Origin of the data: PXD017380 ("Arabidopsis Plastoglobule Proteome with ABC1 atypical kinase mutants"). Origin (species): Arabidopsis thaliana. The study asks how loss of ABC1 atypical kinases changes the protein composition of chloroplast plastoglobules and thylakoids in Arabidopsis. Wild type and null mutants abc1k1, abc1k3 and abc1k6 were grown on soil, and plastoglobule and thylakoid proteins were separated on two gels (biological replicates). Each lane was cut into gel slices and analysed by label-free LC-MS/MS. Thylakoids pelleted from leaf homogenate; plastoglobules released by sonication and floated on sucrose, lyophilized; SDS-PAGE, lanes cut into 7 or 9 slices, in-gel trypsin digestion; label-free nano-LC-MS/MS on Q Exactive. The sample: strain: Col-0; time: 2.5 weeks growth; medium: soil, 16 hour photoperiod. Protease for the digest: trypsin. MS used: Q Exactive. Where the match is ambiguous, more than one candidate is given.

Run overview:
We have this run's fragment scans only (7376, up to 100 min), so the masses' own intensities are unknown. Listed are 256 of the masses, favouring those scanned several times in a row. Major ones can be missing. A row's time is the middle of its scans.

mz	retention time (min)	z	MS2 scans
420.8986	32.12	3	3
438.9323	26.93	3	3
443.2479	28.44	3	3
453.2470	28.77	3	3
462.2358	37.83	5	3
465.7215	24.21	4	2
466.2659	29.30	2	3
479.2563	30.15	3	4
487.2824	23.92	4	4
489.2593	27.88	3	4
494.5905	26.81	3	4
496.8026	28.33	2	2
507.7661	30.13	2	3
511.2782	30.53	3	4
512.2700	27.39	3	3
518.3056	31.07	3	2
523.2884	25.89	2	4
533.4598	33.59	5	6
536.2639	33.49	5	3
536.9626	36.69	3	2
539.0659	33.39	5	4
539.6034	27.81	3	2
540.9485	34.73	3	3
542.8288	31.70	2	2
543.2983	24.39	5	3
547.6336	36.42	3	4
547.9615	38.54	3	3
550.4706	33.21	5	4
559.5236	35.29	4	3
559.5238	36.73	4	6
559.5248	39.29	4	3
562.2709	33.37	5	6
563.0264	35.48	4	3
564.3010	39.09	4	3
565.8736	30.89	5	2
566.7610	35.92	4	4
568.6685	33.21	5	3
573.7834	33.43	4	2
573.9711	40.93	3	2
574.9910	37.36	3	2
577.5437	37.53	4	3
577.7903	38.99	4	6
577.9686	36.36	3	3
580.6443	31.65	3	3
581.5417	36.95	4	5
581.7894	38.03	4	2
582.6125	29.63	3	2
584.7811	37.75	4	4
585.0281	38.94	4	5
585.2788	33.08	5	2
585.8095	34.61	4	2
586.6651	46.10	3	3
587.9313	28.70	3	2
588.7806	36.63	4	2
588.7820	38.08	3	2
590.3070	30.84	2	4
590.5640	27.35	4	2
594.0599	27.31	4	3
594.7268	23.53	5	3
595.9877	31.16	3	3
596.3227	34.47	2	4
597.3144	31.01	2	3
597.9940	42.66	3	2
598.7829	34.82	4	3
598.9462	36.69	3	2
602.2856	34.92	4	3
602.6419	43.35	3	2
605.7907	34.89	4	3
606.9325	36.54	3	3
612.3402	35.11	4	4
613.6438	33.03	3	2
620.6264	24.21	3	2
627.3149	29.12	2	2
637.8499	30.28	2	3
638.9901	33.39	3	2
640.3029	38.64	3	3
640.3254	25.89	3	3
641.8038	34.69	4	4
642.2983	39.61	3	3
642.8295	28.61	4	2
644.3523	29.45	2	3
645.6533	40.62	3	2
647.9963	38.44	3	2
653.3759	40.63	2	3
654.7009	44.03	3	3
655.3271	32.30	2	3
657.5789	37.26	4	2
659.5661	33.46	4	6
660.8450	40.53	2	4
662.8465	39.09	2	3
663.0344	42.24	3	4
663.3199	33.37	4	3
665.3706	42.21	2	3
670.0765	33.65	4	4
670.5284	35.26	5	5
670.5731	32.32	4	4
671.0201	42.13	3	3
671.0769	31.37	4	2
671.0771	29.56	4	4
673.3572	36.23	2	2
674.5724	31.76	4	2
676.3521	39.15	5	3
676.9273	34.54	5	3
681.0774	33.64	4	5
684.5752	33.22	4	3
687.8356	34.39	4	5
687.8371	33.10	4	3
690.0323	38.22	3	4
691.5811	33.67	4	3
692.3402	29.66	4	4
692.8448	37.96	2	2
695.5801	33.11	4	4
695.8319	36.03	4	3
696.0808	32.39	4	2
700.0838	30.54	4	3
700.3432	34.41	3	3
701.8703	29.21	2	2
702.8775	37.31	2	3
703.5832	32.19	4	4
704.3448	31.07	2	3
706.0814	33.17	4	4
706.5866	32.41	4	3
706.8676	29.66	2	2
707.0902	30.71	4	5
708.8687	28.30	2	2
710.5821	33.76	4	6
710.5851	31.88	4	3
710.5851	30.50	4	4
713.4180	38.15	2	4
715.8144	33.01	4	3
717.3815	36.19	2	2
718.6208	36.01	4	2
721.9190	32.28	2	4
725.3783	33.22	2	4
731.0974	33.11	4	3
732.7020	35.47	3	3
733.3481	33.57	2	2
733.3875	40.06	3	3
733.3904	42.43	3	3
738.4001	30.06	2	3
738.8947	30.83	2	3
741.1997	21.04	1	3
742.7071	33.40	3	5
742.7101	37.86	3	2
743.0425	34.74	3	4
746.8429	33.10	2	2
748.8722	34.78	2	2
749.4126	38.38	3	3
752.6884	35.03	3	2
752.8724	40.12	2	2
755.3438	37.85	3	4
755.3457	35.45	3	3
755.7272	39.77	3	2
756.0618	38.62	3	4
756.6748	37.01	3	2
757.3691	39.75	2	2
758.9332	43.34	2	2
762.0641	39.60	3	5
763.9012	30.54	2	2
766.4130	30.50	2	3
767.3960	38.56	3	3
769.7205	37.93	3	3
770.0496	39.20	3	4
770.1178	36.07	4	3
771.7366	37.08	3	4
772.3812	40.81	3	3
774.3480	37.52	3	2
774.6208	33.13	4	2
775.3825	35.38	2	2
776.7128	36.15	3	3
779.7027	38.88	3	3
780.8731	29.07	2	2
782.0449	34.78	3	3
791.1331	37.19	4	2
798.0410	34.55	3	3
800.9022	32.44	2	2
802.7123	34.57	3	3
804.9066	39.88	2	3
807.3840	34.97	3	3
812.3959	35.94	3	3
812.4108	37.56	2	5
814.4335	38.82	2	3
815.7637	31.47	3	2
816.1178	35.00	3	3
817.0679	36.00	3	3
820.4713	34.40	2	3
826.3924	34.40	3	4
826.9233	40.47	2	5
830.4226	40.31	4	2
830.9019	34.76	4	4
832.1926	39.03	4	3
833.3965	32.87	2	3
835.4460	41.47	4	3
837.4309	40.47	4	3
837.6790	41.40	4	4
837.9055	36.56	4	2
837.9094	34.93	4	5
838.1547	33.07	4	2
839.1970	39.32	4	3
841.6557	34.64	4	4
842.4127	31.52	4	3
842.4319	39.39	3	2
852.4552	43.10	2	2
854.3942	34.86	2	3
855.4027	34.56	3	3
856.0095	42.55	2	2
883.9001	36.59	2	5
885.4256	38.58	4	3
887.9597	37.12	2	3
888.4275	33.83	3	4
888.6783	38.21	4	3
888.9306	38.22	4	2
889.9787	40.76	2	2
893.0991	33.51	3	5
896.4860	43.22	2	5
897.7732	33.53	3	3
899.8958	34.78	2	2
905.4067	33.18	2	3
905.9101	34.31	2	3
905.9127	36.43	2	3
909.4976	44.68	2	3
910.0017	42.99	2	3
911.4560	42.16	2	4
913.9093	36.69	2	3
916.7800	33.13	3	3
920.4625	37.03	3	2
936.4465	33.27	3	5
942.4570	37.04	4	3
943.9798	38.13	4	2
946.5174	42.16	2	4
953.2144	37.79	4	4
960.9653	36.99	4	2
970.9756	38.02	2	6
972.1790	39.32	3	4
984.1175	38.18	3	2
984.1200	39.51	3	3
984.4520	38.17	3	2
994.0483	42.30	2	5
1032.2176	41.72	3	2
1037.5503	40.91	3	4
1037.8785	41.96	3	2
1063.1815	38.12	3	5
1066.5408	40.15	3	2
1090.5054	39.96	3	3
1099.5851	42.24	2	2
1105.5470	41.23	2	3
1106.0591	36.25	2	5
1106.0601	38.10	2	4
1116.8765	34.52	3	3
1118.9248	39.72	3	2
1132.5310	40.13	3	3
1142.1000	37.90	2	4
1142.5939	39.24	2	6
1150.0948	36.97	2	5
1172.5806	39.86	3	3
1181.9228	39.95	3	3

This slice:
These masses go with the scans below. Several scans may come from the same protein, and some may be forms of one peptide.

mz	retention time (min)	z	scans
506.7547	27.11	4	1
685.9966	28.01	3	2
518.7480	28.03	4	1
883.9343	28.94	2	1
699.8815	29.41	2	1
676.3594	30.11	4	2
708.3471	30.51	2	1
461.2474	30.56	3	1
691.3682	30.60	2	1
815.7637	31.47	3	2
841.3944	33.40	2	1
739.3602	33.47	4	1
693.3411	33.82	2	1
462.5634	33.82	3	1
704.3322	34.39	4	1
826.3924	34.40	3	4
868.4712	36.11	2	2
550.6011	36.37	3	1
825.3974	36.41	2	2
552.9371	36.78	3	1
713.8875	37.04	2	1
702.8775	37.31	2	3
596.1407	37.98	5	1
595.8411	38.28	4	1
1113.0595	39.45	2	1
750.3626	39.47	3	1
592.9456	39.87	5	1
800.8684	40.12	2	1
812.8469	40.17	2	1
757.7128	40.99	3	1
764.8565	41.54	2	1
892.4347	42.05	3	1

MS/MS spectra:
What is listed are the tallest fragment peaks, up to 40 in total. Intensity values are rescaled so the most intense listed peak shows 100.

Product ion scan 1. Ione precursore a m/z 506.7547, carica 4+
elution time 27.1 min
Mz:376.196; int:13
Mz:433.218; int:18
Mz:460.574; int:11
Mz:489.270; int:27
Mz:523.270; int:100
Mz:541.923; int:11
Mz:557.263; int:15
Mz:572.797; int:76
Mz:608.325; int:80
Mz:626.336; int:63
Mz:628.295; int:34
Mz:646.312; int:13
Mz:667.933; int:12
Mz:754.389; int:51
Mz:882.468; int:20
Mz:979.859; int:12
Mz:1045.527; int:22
Peak identities:
* 376.20 = y3
* 433.22 = y7-NH3^2
* 489.27 = y4
* 523.27 = y8^2
* 557.26 = b5-H2O
* 572.80 = y9^2
* 608.33 = y10^2
* 626.34 = y5
* 628.30 = b6-H2O
* 646.31 = b6
* 754.39 = y6
* 882.47 = y7
* 1045.53 = y8
Putative peptide: EKSETAYAVYQQHLSNR
Posterior probability: 0.99

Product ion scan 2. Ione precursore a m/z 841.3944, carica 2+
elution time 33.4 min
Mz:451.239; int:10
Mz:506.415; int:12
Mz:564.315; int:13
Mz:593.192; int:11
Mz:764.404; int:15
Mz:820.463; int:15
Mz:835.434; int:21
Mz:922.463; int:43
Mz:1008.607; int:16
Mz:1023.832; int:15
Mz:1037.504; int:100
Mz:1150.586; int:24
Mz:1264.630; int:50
Peak identities:
* 451.24 = y3
* 564.32 = y4
* 764.40 = y6
* 835.43 = y7
* 922.46 = y8
* 1037.50 = y9
* 1150.59 = y10
* 1264.63 = y11
Putative peptide: GSDSANLDSAAEIM[Dioxidation]IR
Posterior probability: 0.85

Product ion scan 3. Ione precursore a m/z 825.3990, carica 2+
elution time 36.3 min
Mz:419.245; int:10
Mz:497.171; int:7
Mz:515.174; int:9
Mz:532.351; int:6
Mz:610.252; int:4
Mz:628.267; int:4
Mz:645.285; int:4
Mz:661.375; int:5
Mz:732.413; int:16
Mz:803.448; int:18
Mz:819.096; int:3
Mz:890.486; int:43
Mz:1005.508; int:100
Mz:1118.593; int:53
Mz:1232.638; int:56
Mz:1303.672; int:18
Against scan 2, the neutral mass is about 31.99 Da lighter. Shifted by that mass: that scan's y3 to 419.25, y6 to 732.41, y7 to 803.45, y8 to 890.49, y9 to 1005.51.
Peak identities:
* 419.25 = y3
* 515.17 = b6-NH3
* 628.27 = b7-NH3
* 645.29 = b7
* 661.38 = y5
* 732.41 = y6
* 803.45 = y7
* 890.49 = y8
* 1005.51 = y9
* 1118.59 = y10
* 1232.64 = y11
* 1303.67 = y12
Putative peptide: GSDSANLDSAAEIMIR
Posterior probability: 0.99

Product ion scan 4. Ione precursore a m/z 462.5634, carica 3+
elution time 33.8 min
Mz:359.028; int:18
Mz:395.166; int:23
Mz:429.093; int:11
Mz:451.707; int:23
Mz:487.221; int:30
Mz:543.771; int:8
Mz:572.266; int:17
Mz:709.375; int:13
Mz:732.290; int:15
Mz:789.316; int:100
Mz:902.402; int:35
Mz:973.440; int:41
Peak identities:
* 395.17 = y6^2
* 451.71 = y7^2
* 487.22 = y8^2
* 543.77 = y9^2
* 572.27 = y4
* 732.29 = y5
* 789.32 = y6
* 902.40 = y7
* 973.44 = y8
Putative peptide: DALIALGC[Carbamidomethyl]MEHR
Posterior probability: 0.99

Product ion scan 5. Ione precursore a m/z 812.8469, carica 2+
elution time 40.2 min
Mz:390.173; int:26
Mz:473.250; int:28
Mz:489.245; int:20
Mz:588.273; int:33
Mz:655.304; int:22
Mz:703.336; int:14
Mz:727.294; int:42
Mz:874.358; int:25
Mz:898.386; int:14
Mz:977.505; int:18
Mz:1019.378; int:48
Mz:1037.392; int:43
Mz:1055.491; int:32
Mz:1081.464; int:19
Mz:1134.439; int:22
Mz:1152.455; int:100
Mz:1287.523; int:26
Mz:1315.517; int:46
Peak identities:
* 390.17 = b3
* 473.25 = y3
* 489.25 = b4
* 588.27 = y4
* 727.29 = b6
* 874.36 = b7
* 1019.38 = y7-H2O
* 1037.39 = y7
* 1134.44 = b9-H2O
* 1152.46 = b9
* 1287.52 = a10
* 1315.52 = b10
Putative peptide: YPEVVDFYDYYK, carrying an aluminium ion in place of three protons (+23.958 Da) at an undetermined site
Posterior probability: 0.85

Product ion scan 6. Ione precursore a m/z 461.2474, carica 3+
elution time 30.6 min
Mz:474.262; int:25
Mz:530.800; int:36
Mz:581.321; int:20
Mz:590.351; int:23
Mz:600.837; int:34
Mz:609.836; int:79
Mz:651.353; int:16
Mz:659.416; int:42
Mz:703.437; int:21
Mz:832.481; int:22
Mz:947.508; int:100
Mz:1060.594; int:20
Peak identities:
* 474.26 = y8^2
* 530.80 = y9^2
* 581.32 = y10^2
* 590.35 = y5
* 609.84 = y11^2
* 703.44 = y6
* 832.48 = y7
* 947.51 = y8
* 1060.59 = y9
Putative peptide: YGTIDELKDTVK
Posterior probability: 0.99

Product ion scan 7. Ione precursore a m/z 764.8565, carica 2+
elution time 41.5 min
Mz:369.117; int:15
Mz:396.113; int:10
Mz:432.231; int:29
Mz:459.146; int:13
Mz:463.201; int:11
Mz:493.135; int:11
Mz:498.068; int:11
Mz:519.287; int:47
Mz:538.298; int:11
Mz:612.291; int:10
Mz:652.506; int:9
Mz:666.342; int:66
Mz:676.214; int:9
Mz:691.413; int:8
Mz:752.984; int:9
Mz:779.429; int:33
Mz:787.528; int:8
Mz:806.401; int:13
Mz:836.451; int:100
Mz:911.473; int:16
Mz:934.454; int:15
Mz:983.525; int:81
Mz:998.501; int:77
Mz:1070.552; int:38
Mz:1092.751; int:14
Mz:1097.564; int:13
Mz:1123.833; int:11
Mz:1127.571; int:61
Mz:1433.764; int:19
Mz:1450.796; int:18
Peak identities:
* 459.15 = b5
* 666.34 = y6
* 779.43 = y7
* 836.45 = y8
* 983.53 = y9
* 1070.55 = y10
* 1127.57 = y11
Putative peptide: DDGNGSFGLFSLDGK
Posterior probability: 0.99

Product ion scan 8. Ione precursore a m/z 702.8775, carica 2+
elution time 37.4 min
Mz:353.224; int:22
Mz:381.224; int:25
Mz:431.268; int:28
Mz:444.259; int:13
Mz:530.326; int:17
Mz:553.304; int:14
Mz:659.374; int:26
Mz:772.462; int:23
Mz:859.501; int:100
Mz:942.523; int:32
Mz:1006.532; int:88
Peak identities:
* 381.22 = b4-H2O
* 431.27 = y4
* 530.33 = y5
* 553.30 = y10^2
* 659.37 = y6
* 772.46 = y7
* 859.50 = y8
* 1006.53 = y9
Putative peptide: EGLVM[Oxidation]SLEVNIGK
Posterior probability: 0.99

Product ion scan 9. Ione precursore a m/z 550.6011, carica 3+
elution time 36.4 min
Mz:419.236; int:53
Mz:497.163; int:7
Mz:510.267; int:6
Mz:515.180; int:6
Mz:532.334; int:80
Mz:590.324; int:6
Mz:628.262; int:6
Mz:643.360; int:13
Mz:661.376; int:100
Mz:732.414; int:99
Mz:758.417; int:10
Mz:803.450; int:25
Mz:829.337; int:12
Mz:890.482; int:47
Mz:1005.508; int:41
The same neutral mass as scan 3, at another charge and at about the same time. The peaks in common include scan 3's y5, y6, y7, y8 and y9.
Peak identities:
* 515.18 = b6-NH3
* 532.33 = y4
* 628.26 = b7-NH3
* 643.36 = y5-H2O
* 661.38 = y5
* 732.41 = y6
* 803.45 = y7
* 829.34 = b9-H2O
* 890.48 = y8
* 1005.51 = y9
Putative peptide: GSDSANLDSAAEIMIR
Posterior probability: 0.90

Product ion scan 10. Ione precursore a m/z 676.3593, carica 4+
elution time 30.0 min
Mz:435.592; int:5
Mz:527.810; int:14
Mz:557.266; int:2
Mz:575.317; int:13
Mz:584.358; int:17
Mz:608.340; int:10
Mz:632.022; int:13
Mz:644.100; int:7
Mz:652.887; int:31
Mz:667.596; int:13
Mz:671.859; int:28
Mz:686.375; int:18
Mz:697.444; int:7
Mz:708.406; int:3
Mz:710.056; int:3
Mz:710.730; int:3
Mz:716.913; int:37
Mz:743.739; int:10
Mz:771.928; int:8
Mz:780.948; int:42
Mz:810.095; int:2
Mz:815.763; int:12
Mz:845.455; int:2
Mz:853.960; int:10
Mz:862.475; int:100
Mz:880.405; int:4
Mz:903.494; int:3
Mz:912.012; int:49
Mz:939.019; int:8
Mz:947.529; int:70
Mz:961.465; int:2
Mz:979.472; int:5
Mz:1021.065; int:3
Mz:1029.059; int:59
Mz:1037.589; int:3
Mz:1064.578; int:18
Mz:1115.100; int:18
Relative to scan 1, the neutral mass is about 678.42 Da heavier. Shifted by that mass, divided by the ion's charge: scan 1's y8^2 to 862.48 (y14^2 here), y9^2 to 912.01 (y15^2 here), y10^2 to 947.53 (y16^2 here).
Peak identities:
* 435.59 = y11^3
* 527.81 = y9^2
* 557.27 = b5-H2O
* 575.32 = y14^3
* 584.36 = y10^2
* 608.34 = y15^3
* 632.02 = y16^3
* 644.10 = y22^4
* 652.89 = y11^2
* 671.86 = parent-H2O^4
* 686.38 = y17^3
* 697.44 = y6
* 708.41 = y12-NH3^2
* 710.06 = y18^3
* 716.91 = y12^2
* 743.74 = y19^3
* 771.93 = y13-H2O^2
* 780.95 = y13^2
* 815.76 = y21^3
* 853.96 = y14-NH3^2
* 862.48 = y14^2
* 880.41 = b8
* 903.49 = y15-NH3^2
* 912.01 = y15^2
* 939.02 = y16-NH3^2
* 947.53 = y16^2
* 961.47 = b9-H2O
* 979.47 = b9
* 1029.06 = y17^2
* 1037.59 = y9-NH3
* 1064.58 = y18^2
* 1115.10 = y19^2
Putative peptide: EKSETAYAVYQQHLSNRPVNVLR
Posterior probability: 0.99

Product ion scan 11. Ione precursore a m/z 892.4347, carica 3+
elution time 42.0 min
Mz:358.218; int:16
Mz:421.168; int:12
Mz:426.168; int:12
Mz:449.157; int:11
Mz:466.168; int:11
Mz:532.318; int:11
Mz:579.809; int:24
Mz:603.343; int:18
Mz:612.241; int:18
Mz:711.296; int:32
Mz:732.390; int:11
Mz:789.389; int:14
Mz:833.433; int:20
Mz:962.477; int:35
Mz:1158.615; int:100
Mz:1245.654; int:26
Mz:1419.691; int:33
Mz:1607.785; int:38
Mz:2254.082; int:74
Peak identities:
* 426.17 = DFY internal
* 532.32 = y5
* 579.81 = y11^2
* 603.34 = y6
* 612.24 = b5
* 711.30 = b6
* 732.39 = y7
* 833.43 = y8
* 962.48 = y9
* 1158.62 = y11
* 1245.65 = y12
* 1419.69 = y14
* 1607.79 = y16
Putative peptide: GEDFYVPFLTSSSSPVETEAAQVSK
Posterior probability: 0.90

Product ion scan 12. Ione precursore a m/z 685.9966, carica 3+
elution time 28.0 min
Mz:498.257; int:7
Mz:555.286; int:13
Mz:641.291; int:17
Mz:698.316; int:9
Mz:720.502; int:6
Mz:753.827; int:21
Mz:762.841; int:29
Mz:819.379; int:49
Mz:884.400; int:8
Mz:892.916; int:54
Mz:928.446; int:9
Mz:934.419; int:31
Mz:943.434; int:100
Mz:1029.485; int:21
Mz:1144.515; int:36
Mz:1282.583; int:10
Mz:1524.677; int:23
Peak identities:
* 498.26 = y3
* 555.29 = y4
* 641.29 = y11^2
* 698.32 = y12^2
* 753.83 = y13-H2O^2
* 762.84 = y13^2
* 819.38 = y14^2
* 884.40 = y15-NH3^2
* 892.92 = y15^2
* 928.45 = y8
* 934.42 = y16-H2O^2
* 943.43 = y16^2
* 1029.49 = y9
* 1144.52 = y10
* 1524.68 = y13
Putative peptide: AVTFIENHDTGSTQGHWR
Posterior probability: 0.99

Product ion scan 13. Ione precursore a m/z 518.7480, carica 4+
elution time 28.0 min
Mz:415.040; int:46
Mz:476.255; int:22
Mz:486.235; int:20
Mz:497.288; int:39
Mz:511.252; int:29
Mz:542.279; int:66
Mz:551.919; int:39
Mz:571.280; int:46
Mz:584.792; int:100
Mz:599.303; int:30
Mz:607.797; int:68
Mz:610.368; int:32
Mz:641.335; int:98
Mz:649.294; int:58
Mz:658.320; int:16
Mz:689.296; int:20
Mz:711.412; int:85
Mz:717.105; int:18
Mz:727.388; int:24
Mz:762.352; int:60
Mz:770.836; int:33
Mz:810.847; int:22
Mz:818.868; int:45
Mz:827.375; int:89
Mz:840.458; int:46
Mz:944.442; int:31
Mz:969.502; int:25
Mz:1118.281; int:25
Peak identities:
* 551.92 = y14^3
* 571.28 = y4
* 649.29 = y11^2
* 770.84 = y13^2
* 818.87 = y14-NH3^2
* 827.38 = y14^2
* 944.44 = y8
Putative peptide: AVTFIENHDTGSTQGHW[Oxidation]R
Posterior probability: 0.30
Competing matches: AVTFIENHDTGSTQGH[Oxidation]WR (0.10)

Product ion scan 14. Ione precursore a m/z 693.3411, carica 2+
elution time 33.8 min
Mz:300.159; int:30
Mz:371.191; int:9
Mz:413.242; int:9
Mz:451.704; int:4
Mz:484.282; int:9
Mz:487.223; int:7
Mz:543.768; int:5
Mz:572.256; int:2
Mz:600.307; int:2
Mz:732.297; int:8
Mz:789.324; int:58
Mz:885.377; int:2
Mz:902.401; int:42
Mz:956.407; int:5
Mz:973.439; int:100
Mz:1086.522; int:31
Same neutral mass as scan 4, in a different charge state and at about the same time. The peaks in common include that scan's y5, y6, y7, y7^2, y8, y8^2 and y9^2.
Peak identities:
* 300.16 = b3
* 413.24 = b4
* 451.70 = y7^2
* 484.28 = b5
* 487.22 = y8^2
* 543.77 = y9^2
* 600.31 = y10^2
* 732.30 = y5
* 789.32 = y6
* 885.38 = y7-NH3
* 902.40 = y7
* 956.41 = y8-NH3
* 973.44 = y8
* 1086.52 = y9
Putative peptide: DALIALGC[Carbamidomethyl]MEHR
Posterior probability: 0.99

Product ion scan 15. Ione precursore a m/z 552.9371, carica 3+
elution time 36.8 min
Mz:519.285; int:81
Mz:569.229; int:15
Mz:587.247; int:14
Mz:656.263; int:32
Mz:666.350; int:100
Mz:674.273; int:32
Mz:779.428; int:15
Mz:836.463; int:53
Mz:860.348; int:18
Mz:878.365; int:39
Against scan 7, this peptide measures about 128.09 Da heavier. The peaks in common include that scan's y6, y7 and y8. Moved by the same mass: that scan's b5 to 587.25 (b6 here).
Peak identities:
* 519.29 = y5
* 569.23 = b6-H2O
* 587.25 = b6
* 656.26 = b7-H2O
* 666.35 = y6
* 674.27 = b7
* 779.43 = y7
* 836.46 = y8
* 860.35 = b9-H2O
* 878.37 = b9
Putative peptide: KDDGNGSFGLFSLDGK
Posterior probability: 0.90

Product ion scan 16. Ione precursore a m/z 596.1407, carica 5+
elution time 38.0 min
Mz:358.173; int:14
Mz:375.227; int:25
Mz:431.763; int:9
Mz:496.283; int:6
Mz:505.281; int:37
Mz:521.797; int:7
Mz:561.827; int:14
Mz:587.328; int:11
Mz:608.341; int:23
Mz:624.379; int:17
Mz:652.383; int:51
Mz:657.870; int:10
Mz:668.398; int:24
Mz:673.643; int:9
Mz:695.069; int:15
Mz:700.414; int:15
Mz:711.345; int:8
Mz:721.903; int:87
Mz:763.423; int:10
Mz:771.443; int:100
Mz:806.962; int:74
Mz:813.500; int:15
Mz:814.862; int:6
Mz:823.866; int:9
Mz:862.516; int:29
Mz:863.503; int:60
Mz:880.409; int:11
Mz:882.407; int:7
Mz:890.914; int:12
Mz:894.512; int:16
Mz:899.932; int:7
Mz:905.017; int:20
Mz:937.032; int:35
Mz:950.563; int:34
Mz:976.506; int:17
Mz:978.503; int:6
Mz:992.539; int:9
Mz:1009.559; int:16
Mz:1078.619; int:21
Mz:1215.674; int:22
Peak identities:
* 496.28 = b9^2
* 587.33 = y5
* 608.34 = y10^2
* 652.38 = PTRPSI internal
* 657.87 = y11^2
* 695.07 = y19^3
* 700.41 = y6
* 721.90 = y13^2
* 763.42 = b7-H2O
* 771.44 = y14^2
* 806.96 = y15^2
* 813.50 = y7
* 863.50 = y16^2
* 894.51 = b8
* 905.02 = y17-CH4SO^2
* 937.03 = y17^2
* 950.56 = y8
* 1078.62 = y9
* 1215.67 = y10
Putative peptide: LEPTRPSIPIM[Oxidation]LAVGAVHQHLIQNGLR
Posterior probability: 0.99

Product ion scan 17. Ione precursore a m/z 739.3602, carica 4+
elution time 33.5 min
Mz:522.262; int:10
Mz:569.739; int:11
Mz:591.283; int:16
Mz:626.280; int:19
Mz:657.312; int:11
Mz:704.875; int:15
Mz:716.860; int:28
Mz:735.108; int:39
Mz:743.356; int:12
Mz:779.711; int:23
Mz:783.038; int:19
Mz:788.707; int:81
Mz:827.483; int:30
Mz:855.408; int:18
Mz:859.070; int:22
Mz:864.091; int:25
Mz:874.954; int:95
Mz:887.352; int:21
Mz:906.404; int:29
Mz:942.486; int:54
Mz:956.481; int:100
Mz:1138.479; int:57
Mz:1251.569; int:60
Peak identities:
* 591.28 = y5
* 704.88 = b11^2
* 735.11 = parent-NH3^4
* 788.71 = b20^3
* 864.09 = b22^3
* 874.95 = b15^2
* 906.40 = y8
* 956.48 = b16^2
Putative peptide: RLENFGFIQFRPGGEYHSNNPEMSK
Posterior probability: 0.90

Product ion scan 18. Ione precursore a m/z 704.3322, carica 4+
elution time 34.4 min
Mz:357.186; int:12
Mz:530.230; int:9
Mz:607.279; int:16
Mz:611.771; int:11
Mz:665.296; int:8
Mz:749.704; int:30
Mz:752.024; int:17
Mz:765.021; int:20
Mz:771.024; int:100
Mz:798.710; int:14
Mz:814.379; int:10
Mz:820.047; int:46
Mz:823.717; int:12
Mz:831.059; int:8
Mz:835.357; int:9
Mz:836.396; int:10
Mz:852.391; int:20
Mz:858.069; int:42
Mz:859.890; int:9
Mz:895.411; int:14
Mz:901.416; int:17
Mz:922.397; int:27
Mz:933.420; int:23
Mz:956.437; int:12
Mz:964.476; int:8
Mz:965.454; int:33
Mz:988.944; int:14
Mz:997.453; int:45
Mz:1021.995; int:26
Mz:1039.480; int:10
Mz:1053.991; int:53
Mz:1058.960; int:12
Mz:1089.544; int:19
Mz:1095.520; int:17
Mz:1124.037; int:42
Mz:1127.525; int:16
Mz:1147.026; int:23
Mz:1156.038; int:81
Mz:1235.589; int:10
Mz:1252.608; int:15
Peak identities:
* 530.23 = y9^2
* 607.28 = y5
* 611.77 = y10^2
* 665.30 = y17^3
* 752.02 = y19^3
* 771.02 = y20^3
* 820.05 = y21^3
* 835.36 = y7
* 858.07 = y22^3
* 859.89 = y15^2
* 901.42 = y16-CH4SO^2
* 922.40 = y8
* 933.42 = y16^2
* 965.45 = y17-CH4SO^2
* 988.94 = y17-NH3^2
* 997.45 = y17^2
* 1022.00 = y18-CH4SO^2
* 1053.99 = y18^2
* 1095.52 = b19-H2O^2
* 1124.04 = y20-CH4SO^2
* 1127.53 = y19^2
* 1147.03 = y20-H2O^2
* 1156.04 = y20^2
Putative peptide: LENFGFIQFRPGGEYHSNNPEM[Oxidation]SK
Posterior probability: 0.99

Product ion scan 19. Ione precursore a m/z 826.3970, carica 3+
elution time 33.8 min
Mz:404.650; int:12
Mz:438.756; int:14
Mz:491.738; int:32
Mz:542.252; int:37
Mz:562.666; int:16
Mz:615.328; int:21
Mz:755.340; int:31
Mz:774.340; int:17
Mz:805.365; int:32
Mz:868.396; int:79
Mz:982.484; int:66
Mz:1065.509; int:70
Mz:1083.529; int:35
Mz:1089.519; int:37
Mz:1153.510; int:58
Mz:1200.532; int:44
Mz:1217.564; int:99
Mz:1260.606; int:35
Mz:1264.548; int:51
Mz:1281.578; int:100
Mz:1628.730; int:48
Peak identities:
* 491.74 = b9^2
* 755.34 = b7
* 805.37 = y13^2
* 982.48 = b9
* 1065.51 = b10-H2O
* 1083.53 = b10
* 1153.51 = y9
* 1217.56 = y10-CH4SO
* 1264.55 = y10-NH3
* 1281.58 = y10
Putative peptide: FLGHNGEINTIQGNLNW[Dioxidation]M[Oxidation]QSR
Posterior probability: 0.35

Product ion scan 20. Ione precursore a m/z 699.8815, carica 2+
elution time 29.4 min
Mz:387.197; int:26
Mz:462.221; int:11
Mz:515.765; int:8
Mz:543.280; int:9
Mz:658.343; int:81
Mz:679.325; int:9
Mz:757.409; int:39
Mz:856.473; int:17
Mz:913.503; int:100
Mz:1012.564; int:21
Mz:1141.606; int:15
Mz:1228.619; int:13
Peak identities:
* 462.22 = y4
* 543.28 = b6
* 658.34 = y6
* 757.41 = y7
* 856.47 = y8
* 913.50 = y9
* 1012.56 = y10
* 1141.61 = y11
* 1228.62 = y12
Putative peptide: VASEVGVVPVDEAK
Posterior probability: 0.99

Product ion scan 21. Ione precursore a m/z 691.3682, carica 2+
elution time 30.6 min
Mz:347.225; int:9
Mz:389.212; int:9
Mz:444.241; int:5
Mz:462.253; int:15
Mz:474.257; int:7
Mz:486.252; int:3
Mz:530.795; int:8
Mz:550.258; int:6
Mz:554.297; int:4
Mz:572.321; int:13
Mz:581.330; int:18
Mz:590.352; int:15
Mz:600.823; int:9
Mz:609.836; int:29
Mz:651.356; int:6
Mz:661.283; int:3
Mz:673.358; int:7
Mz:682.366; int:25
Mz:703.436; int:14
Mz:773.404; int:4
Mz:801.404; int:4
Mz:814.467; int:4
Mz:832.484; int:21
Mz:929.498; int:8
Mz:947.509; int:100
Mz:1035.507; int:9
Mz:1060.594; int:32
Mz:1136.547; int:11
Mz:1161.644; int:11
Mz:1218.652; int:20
The same neutral mass as scan 6, in a different charge state and at about the same time. Recurring here: scan 6's y6, y7, y8, y8^2, y9, y9^2, y10^2 and y11^2.
Peak identities:
* 347.23 = y3
* 444.24 = y4-H2O
* 462.25 = y4
* 474.26 = y8^2
* 530.80 = y9^2
* 550.26 = b5
* 572.32 = y10-H2O^2
* 581.33 = y10^2
* 590.35 = y5
* 600.82 = y11-H2O^2
* 609.84 = y11^2
* 661.28 = b6-H2O
* 682.37 = parent-H2O^2
* 703.44 = y6
* 814.47 = y7-H2O
* 832.48 = y7
* 929.50 = y8-H2O
* 947.51 = y8
* 1035.51 = b9
* 1060.59 = y9
* 1136.55 = b10
* 1161.64 = y10
* 1218.65 = y11
Putative peptide: YGTIDELKDTVK
Posterior probability: 0.99

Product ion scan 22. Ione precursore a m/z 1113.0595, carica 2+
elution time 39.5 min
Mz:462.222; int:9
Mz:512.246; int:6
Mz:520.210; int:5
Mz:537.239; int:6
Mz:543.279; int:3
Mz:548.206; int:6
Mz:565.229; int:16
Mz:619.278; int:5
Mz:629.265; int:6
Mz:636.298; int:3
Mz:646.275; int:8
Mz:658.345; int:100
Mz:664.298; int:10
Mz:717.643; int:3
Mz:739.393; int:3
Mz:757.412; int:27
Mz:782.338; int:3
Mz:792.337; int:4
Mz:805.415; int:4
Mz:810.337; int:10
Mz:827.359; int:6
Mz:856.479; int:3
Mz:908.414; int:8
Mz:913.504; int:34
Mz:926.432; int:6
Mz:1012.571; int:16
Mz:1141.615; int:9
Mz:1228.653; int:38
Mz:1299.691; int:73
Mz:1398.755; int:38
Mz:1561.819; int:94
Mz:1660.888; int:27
Compared with scan 20, this peptide measures about 826.36 Da heavier. Shared peaks include that scan's y4, y6, y7, y8, y9, y10 and y11.
Peak identities:
* 462.22 = y4
* 543.28 = y5-H2O
* 548.21 = b5-NH3
* 565.23 = b5
* 636.30 = a6
* 658.35 = y6
* 664.30 = b6
* 757.41 = y7
* 810.34 = b7-NH3
* 827.36 = b7
* 856.48 = y8
* 908.41 = b8-H2O
* 913.50 = y9
* 926.43 = b8
* 1012.57 = y10
* 1141.62 = y11
* 1228.65 = y12
* 1299.69 = y13
* 1398.76 = y14
* 1561.82 = y15
* 1660.89 = y16
Putative peptide: TSDNFVYVASEVGVVPVDEAK
Posterior probability: 0.99

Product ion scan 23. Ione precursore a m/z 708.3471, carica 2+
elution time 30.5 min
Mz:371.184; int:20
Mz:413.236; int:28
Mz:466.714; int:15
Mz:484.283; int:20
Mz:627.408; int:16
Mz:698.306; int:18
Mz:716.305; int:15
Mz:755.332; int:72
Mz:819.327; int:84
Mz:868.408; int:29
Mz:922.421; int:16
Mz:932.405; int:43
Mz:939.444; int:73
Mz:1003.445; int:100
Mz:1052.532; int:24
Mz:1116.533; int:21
Peak identities:
* 413.24 = b4
* 466.71 = y7^2
* 484.28 = b5
* 698.31 = y5-CH4SO
* 755.33 = y6-CH4SO
* 819.33 = y6
* 868.41 = y7-CH4SO
* 932.41 = y7
* 939.44 = y8-CH4SO
* 1003.45 = y8
* 1052.53 = y9-CH4SO
* 1116.53 = y9
Putative peptide: DALIALGC[Carbamidomethyl]M[Oxidation]E[Methyl]HR
Posterior probability: 0.30

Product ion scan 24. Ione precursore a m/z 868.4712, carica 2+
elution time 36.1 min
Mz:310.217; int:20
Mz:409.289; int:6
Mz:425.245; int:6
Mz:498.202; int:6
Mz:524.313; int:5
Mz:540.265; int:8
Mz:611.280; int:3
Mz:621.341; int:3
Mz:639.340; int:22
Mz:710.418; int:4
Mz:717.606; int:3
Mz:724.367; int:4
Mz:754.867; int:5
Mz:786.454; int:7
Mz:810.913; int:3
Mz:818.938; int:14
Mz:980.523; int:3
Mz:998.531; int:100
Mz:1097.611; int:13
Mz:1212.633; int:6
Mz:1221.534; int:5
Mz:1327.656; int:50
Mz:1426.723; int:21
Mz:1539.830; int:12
Peak identities:
* 310.22 = b3
* 409.29 = b4
* 425.25 = PLVD internal
* 498.20 = PDNGN internal
* 524.31 = b5
* 611.28 = PDNGNL internal
* 621.34 = b6-H2O
* 639.34 = b6
* 786.45 = y8
* 818.94 = y16^2
* 980.52 = y10-H2O
* 998.53 = y10
* 1097.61 = y11
* 1212.63 = y12
* 1327.66 = y13
* 1426.72 = y14
* 1539.83 = y15
Putative peptide: VPLVDDVPDNGNLIGAK
Posterior probability: 0.99

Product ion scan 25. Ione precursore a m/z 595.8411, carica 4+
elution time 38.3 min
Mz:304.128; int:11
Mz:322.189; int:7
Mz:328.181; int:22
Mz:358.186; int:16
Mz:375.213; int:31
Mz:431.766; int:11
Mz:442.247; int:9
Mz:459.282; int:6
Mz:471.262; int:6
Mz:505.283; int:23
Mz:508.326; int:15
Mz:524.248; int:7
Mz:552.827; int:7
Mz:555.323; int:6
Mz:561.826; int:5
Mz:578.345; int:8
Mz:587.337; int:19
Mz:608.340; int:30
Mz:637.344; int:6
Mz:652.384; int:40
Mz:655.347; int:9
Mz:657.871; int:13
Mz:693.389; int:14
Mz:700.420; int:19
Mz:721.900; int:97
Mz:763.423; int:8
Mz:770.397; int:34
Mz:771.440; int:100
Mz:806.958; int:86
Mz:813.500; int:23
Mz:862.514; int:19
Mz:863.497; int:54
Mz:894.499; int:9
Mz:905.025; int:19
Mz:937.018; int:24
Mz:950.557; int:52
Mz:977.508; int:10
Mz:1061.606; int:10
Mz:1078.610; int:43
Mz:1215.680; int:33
Relative to scan 16, the neutral mass is about 596.33 Da lighter. Recurring here: that scan's y10, y10^2, y11^2, y13^2, y14^2, y15^2, y16^2 and y17^2.
Peak identities:
* 442.25 = y4-NH3
* 471.26 = IPIM[Oxidation] internal
* 587.34 = y5
* 608.34 = y10^2
* 637.34 = b6-H2O
* 655.35 = b6
* 657.87 = y11^2
* 693.39 = y12^2
* 700.42 = y6
* 721.90 = y13^2
* 771.44 = y14^2
* 806.96 = y15^2
* 813.50 = y7
* 863.50 = y16^2
* 905.03 = y17-CH4SO^2
* 937.02 = y17^2
* 950.56 = y8
* 1078.61 = y9
* 1215.68 = y10
Putative peptide: PSIPIM[Oxidation]LAVGAVHQHLIQNGLR
Posterior probability: 0.98

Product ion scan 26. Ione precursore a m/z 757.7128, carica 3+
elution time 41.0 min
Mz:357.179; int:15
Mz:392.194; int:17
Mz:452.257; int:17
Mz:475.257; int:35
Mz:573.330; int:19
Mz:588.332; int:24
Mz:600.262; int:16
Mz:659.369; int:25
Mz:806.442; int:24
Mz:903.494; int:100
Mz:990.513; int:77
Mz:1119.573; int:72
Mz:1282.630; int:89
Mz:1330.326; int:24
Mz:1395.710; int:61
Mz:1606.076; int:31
Peak identities:
* 357.18 = DLQ internal
* 452.26 = y7^2
* 588.33 = y4
* 659.37 = y5
* 806.44 = y6
* 903.49 = y7
* 990.51 = y8
* 1119.57 = y9
* 1282.63 = y10
* 1395.71 = y11
Putative peptide: YLDLQNELYESPFAIYHR
Posterior probability: 0.90

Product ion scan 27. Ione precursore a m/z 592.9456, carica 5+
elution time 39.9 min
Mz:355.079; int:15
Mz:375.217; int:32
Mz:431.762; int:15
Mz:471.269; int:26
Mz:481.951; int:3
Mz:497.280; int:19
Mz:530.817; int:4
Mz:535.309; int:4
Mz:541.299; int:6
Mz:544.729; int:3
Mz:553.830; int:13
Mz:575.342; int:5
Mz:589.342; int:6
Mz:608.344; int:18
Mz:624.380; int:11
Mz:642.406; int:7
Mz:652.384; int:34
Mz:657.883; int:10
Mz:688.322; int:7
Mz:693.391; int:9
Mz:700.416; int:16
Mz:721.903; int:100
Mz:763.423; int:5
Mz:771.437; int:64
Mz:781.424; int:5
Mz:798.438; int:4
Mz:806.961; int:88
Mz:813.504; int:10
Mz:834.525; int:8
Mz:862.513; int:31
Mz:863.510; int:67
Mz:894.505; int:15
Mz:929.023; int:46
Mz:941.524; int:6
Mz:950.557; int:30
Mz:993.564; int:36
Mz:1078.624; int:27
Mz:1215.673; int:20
Compared with scan 16, this peptide measures about 15.98 Da lighter. Shared peaks include that scan's y9, y10, y10^2, y11^2, y13^2, y14^2, y15^2 and y16^2. Shifted by that mass, divided by the ion's charge: that scan's y17^2 to 929.02.
Peak identities:
* 589.34 = parent-H2O^5
* 608.34 = y10^2
* 652.38 = PTRPSI internal
* 657.88 = y11^2
* 693.39 = y12^2
* 700.42 = y6
* 721.90 = y13^2
* 763.42 = b7-H2O
* 771.44 = y14^2
* 781.42 = b7
* 798.44 = y15-NH3^2
* 806.96 = y15^2
* 813.50 = y7
* 863.51 = y16^2
* 894.51 = b8
* 929.02 = y17^2
* 950.56 = y8
* 1078.62 = y9
* 1215.67 = y10
Putative peptide: LEPTRPSIPIMLAVGAVHQHLIQNGLR
Posterior probability: 0.90

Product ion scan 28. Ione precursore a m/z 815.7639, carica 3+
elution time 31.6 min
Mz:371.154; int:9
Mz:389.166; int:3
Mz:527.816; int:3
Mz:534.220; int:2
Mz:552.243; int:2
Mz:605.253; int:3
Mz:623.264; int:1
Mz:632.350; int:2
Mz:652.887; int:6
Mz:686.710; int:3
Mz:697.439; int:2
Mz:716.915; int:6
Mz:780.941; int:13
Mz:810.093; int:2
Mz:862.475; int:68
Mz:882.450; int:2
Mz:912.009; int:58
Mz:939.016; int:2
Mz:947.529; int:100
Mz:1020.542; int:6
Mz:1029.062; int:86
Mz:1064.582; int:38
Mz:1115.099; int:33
Against scan 10, the neutral mass is about 257.14 Da lighter. Recurring here: scan 10's y12^2, y13^2, y14^2, y15^2, y16^2, y17^2, y18^2 and y19^2. Shifted by that mass: scan 10's b8 to 623.26 (b6 here).
Peak identities:
* 371.15 = b4-H2O
* 389.17 = b4
* 527.82 = y9^2
* 534.22 = b5-H2O
* 605.25 = b6-H2O
* 623.26 = b6
* 652.89 = y11^2
* 697.44 = y6
* 716.92 = y12^2
* 780.94 = y13^2
* 810.09 = parent-NH3^3
* 862.48 = y14^2
* 912.01 = y15^2
* 939.02 = y16-NH3^2
* 947.53 = y16^2
* 1020.54 = y17-NH3^2
* 1029.06 = y17^2
* 1064.58 = y18^2
* 1115.10 = y19^2
Putative peptide: SETAYAVYQQHLSNRPVNVLR
Posterior probability: 0.99

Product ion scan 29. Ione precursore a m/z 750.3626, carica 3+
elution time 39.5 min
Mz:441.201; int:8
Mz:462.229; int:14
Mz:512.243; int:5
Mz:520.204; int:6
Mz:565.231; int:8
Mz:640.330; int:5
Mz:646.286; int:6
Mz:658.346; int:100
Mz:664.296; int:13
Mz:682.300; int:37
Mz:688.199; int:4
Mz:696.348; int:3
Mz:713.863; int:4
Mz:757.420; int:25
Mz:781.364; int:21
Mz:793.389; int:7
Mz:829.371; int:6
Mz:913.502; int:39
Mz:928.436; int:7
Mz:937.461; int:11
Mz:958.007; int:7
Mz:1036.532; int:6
Peak identities:
* 565.23 = b5
* 646.29 = b6-H2O
* 664.30 = b6
* 682.30 = y6
* 781.36 = y7
* 793.39 = y15^2
* 937.46 = y9
* 1036.53 = y10
Putative peptide: TSDNFVYVASEVGVVPVDEAK + an aluminium ion in place of three protons (+23.958 Da) (site open)
Posterior probability: 0.40

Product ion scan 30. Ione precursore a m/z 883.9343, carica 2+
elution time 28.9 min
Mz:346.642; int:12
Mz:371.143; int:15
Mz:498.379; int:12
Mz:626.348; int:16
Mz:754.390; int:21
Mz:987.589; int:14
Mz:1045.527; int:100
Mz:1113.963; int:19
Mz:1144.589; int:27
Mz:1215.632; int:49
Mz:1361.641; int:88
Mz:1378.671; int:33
Against scan 1, the neutral mass is about 257.14 Da lighter. Shared peaks include scan 1's y5, y6 and y8.
Peak identities:
* 626.35 = y5
* 754.39 = y6
* 1045.53 = y8
* 1144.59 = y9
* 1215.63 = y10
* 1361.64 = y11-NH3
* 1378.67 = y11
Putative peptide: SETAYAVYQQHLSNR
Posterior probability: 0.90

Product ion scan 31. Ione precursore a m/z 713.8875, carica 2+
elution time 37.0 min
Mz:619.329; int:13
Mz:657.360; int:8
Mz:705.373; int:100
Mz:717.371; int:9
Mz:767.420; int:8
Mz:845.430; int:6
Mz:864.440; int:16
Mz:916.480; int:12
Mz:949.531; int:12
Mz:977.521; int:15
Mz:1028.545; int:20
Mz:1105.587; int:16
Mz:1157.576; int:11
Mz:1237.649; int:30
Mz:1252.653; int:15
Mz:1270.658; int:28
Peak identities:
* 705.37 = parent-NH3^2
* 717.37 = b6
* 767.42 = y6
* 864.44 = b7
* 949.53 = a8
* 977.52 = b8
* 1028.55 = y8
* 1105.59 = b9
* 1157.58 = y9
* 1252.65 = b10
* 1270.66 = y10
Putative peptide: RLENFGFIQFR
Posterior probability: 0.99

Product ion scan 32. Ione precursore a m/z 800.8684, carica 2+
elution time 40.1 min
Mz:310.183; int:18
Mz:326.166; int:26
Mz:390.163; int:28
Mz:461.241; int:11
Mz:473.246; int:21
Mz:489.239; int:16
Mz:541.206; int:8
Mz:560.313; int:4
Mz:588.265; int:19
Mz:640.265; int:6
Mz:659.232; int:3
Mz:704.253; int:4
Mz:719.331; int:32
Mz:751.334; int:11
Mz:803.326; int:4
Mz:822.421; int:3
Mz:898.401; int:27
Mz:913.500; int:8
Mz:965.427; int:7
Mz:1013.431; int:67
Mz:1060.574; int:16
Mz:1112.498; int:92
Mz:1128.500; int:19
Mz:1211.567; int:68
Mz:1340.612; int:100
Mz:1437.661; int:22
Relative to scan 5, this peptide measures about 23.96 Da lighter. Shared peaks include scan 5's b3, b4, y3 and y4. Moved by the same mass: scan 5's b9 to 1128.50, y7 to 1013.43.
Peak identities:
* 390.16 = b3
* 461.24 = a4
* 473.25 = y3
* 489.24 = b4
* 588.27 = y4
* 719.33 = y11^2
* 751.33 = y5
* 898.40 = y6
* 1013.43 = y7
* 1112.50 = y8
* 1128.50 = b9
* 1211.57 = y9
* 1340.61 = y10
* 1437.66 = y11
Putative peptide: YPEVVDFYDYYK
Posterior probability: 0.99

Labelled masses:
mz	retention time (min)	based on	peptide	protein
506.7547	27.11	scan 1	EKSETAYAVYQQHLSNR	GLU1
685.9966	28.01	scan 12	AVTFIENHDTGSTQGHWR	AMY3
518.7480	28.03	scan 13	AVTFIENHDTGSTQGHW[Oxidation]R (only a guess)	AMY3, if the peptide is right
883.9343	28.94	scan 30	SETAYAVYQQHLSNR	GLU1
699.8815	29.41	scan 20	VASEVGVVPVDEAK	GLU1
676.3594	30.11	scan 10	EKSETAYAVYQQHLSNRPVNVLR	GLU1
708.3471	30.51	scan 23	DALIALGC[Carbamidomethyl]M[Oxidation]E[Methyl]HR (only a guess)	GLU1 (or a close relative), if the peptide is right
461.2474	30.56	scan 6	YGTIDELKDTVK	AMY3
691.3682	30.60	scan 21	YGTIDELKDTVK	AMY3
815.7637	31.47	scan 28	SETAYAVYQQHLSNRPVNVLR	GLU1
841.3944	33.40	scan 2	GSDSANLDSAAEIM[Dioxidation]IR	GLU1
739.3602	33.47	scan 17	RLENFGFIQFRPGGEYHSNNPEMSK	GLU1
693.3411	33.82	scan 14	DALIALGC[Carbamidomethyl]MEHR	GLU1 (or a close relative)
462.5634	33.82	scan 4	DALIALGC[Carbamidomethyl]MEHR	GLU1 (or a close relative)
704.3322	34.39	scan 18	LENFGFIQFRPGGEYHSNNPEM[Oxidation]SK	GLU1
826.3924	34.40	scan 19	FLGHNGEINTIQGNLNW[Dioxidation]M[Oxidation]QSR (only a guess)	GLU1, if the peptide is right
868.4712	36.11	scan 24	VPLVDDVPDNGNLIGAK	AMY3
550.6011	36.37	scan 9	GSDSANLDSAAEIMIR	GLU1
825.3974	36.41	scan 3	GSDSANLDSAAEIMIR	GLU1
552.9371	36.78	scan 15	KDDGNGSFGLFSLDGK	AMY3
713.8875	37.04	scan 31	RLENFGFIQFR	GLU1 (or a close relative)
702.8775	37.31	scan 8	EGLVM[Oxidation]SLEVNIGK	GLU1 (or a close relative)
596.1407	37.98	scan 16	LEPTRPSIPIM[Oxidation]LAVGAVHQHLIQNGLR	GLU1
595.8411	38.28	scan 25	PSIPIM[Oxidation]LAVGAVHQHLIQNGLR	GLU1
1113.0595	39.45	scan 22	TSDNFVYVASEVGVVPVDEAK	GLU1
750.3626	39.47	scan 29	TSDNFVYVASEVGVVPVDEAK and an aluminium ion in place of three protons (+23.958 Da), position not fixed by the fragments (only a guess)	GLU1, if the peptide is right
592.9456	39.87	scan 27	LEPTRPSIPIMLAVGAVHQHLIQNGLR	GLU1
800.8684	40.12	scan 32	YPEVVDFYDYYK	GLU1
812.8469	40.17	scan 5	YPEVVDFYDYYK and an aluminium ion in place of three protons (+23.958 Da), position not fixed by the fragments	GLU1
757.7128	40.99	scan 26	YLDLQNELYESPFAIYHR	GLU1
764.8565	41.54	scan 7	DDGNGSFGLFSLDGK	AMY3
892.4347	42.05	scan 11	GEDFYVPFLTSSSSPVETEAAQVSK	AMY3

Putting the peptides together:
- Scans 1, 2, 3, 4, 5, 8, 9, 10, 14, 16, 17, 18, 20, 22, 25, 26, 27, 28, 30, 31 and 32: 16 peptides of Ferredoxin-dependent glutamate synthase 1, chloroplastic/mitochondrial (GLU1, Q9ZNZ7). These scans cover residues 125-136, 298-315, 377-392, 419-430, 467-487, 621-633, 719-745, 890-914 and 922-944 of its 1622 residues. 3 of the peptides could also come from a close relative. Scans 19, 23 and 29 may belong here too.
- Scans 6, 7, 11, 12, 15, 21 and 24: 6 peptides of Alpha-amylase 3, chloroplastic (AMY3, Q94A41). These scans cover residues 211-227, 343-358, 378-402, 557-568 and 766-783 of its 887 residues. Scan 13 may belong here too.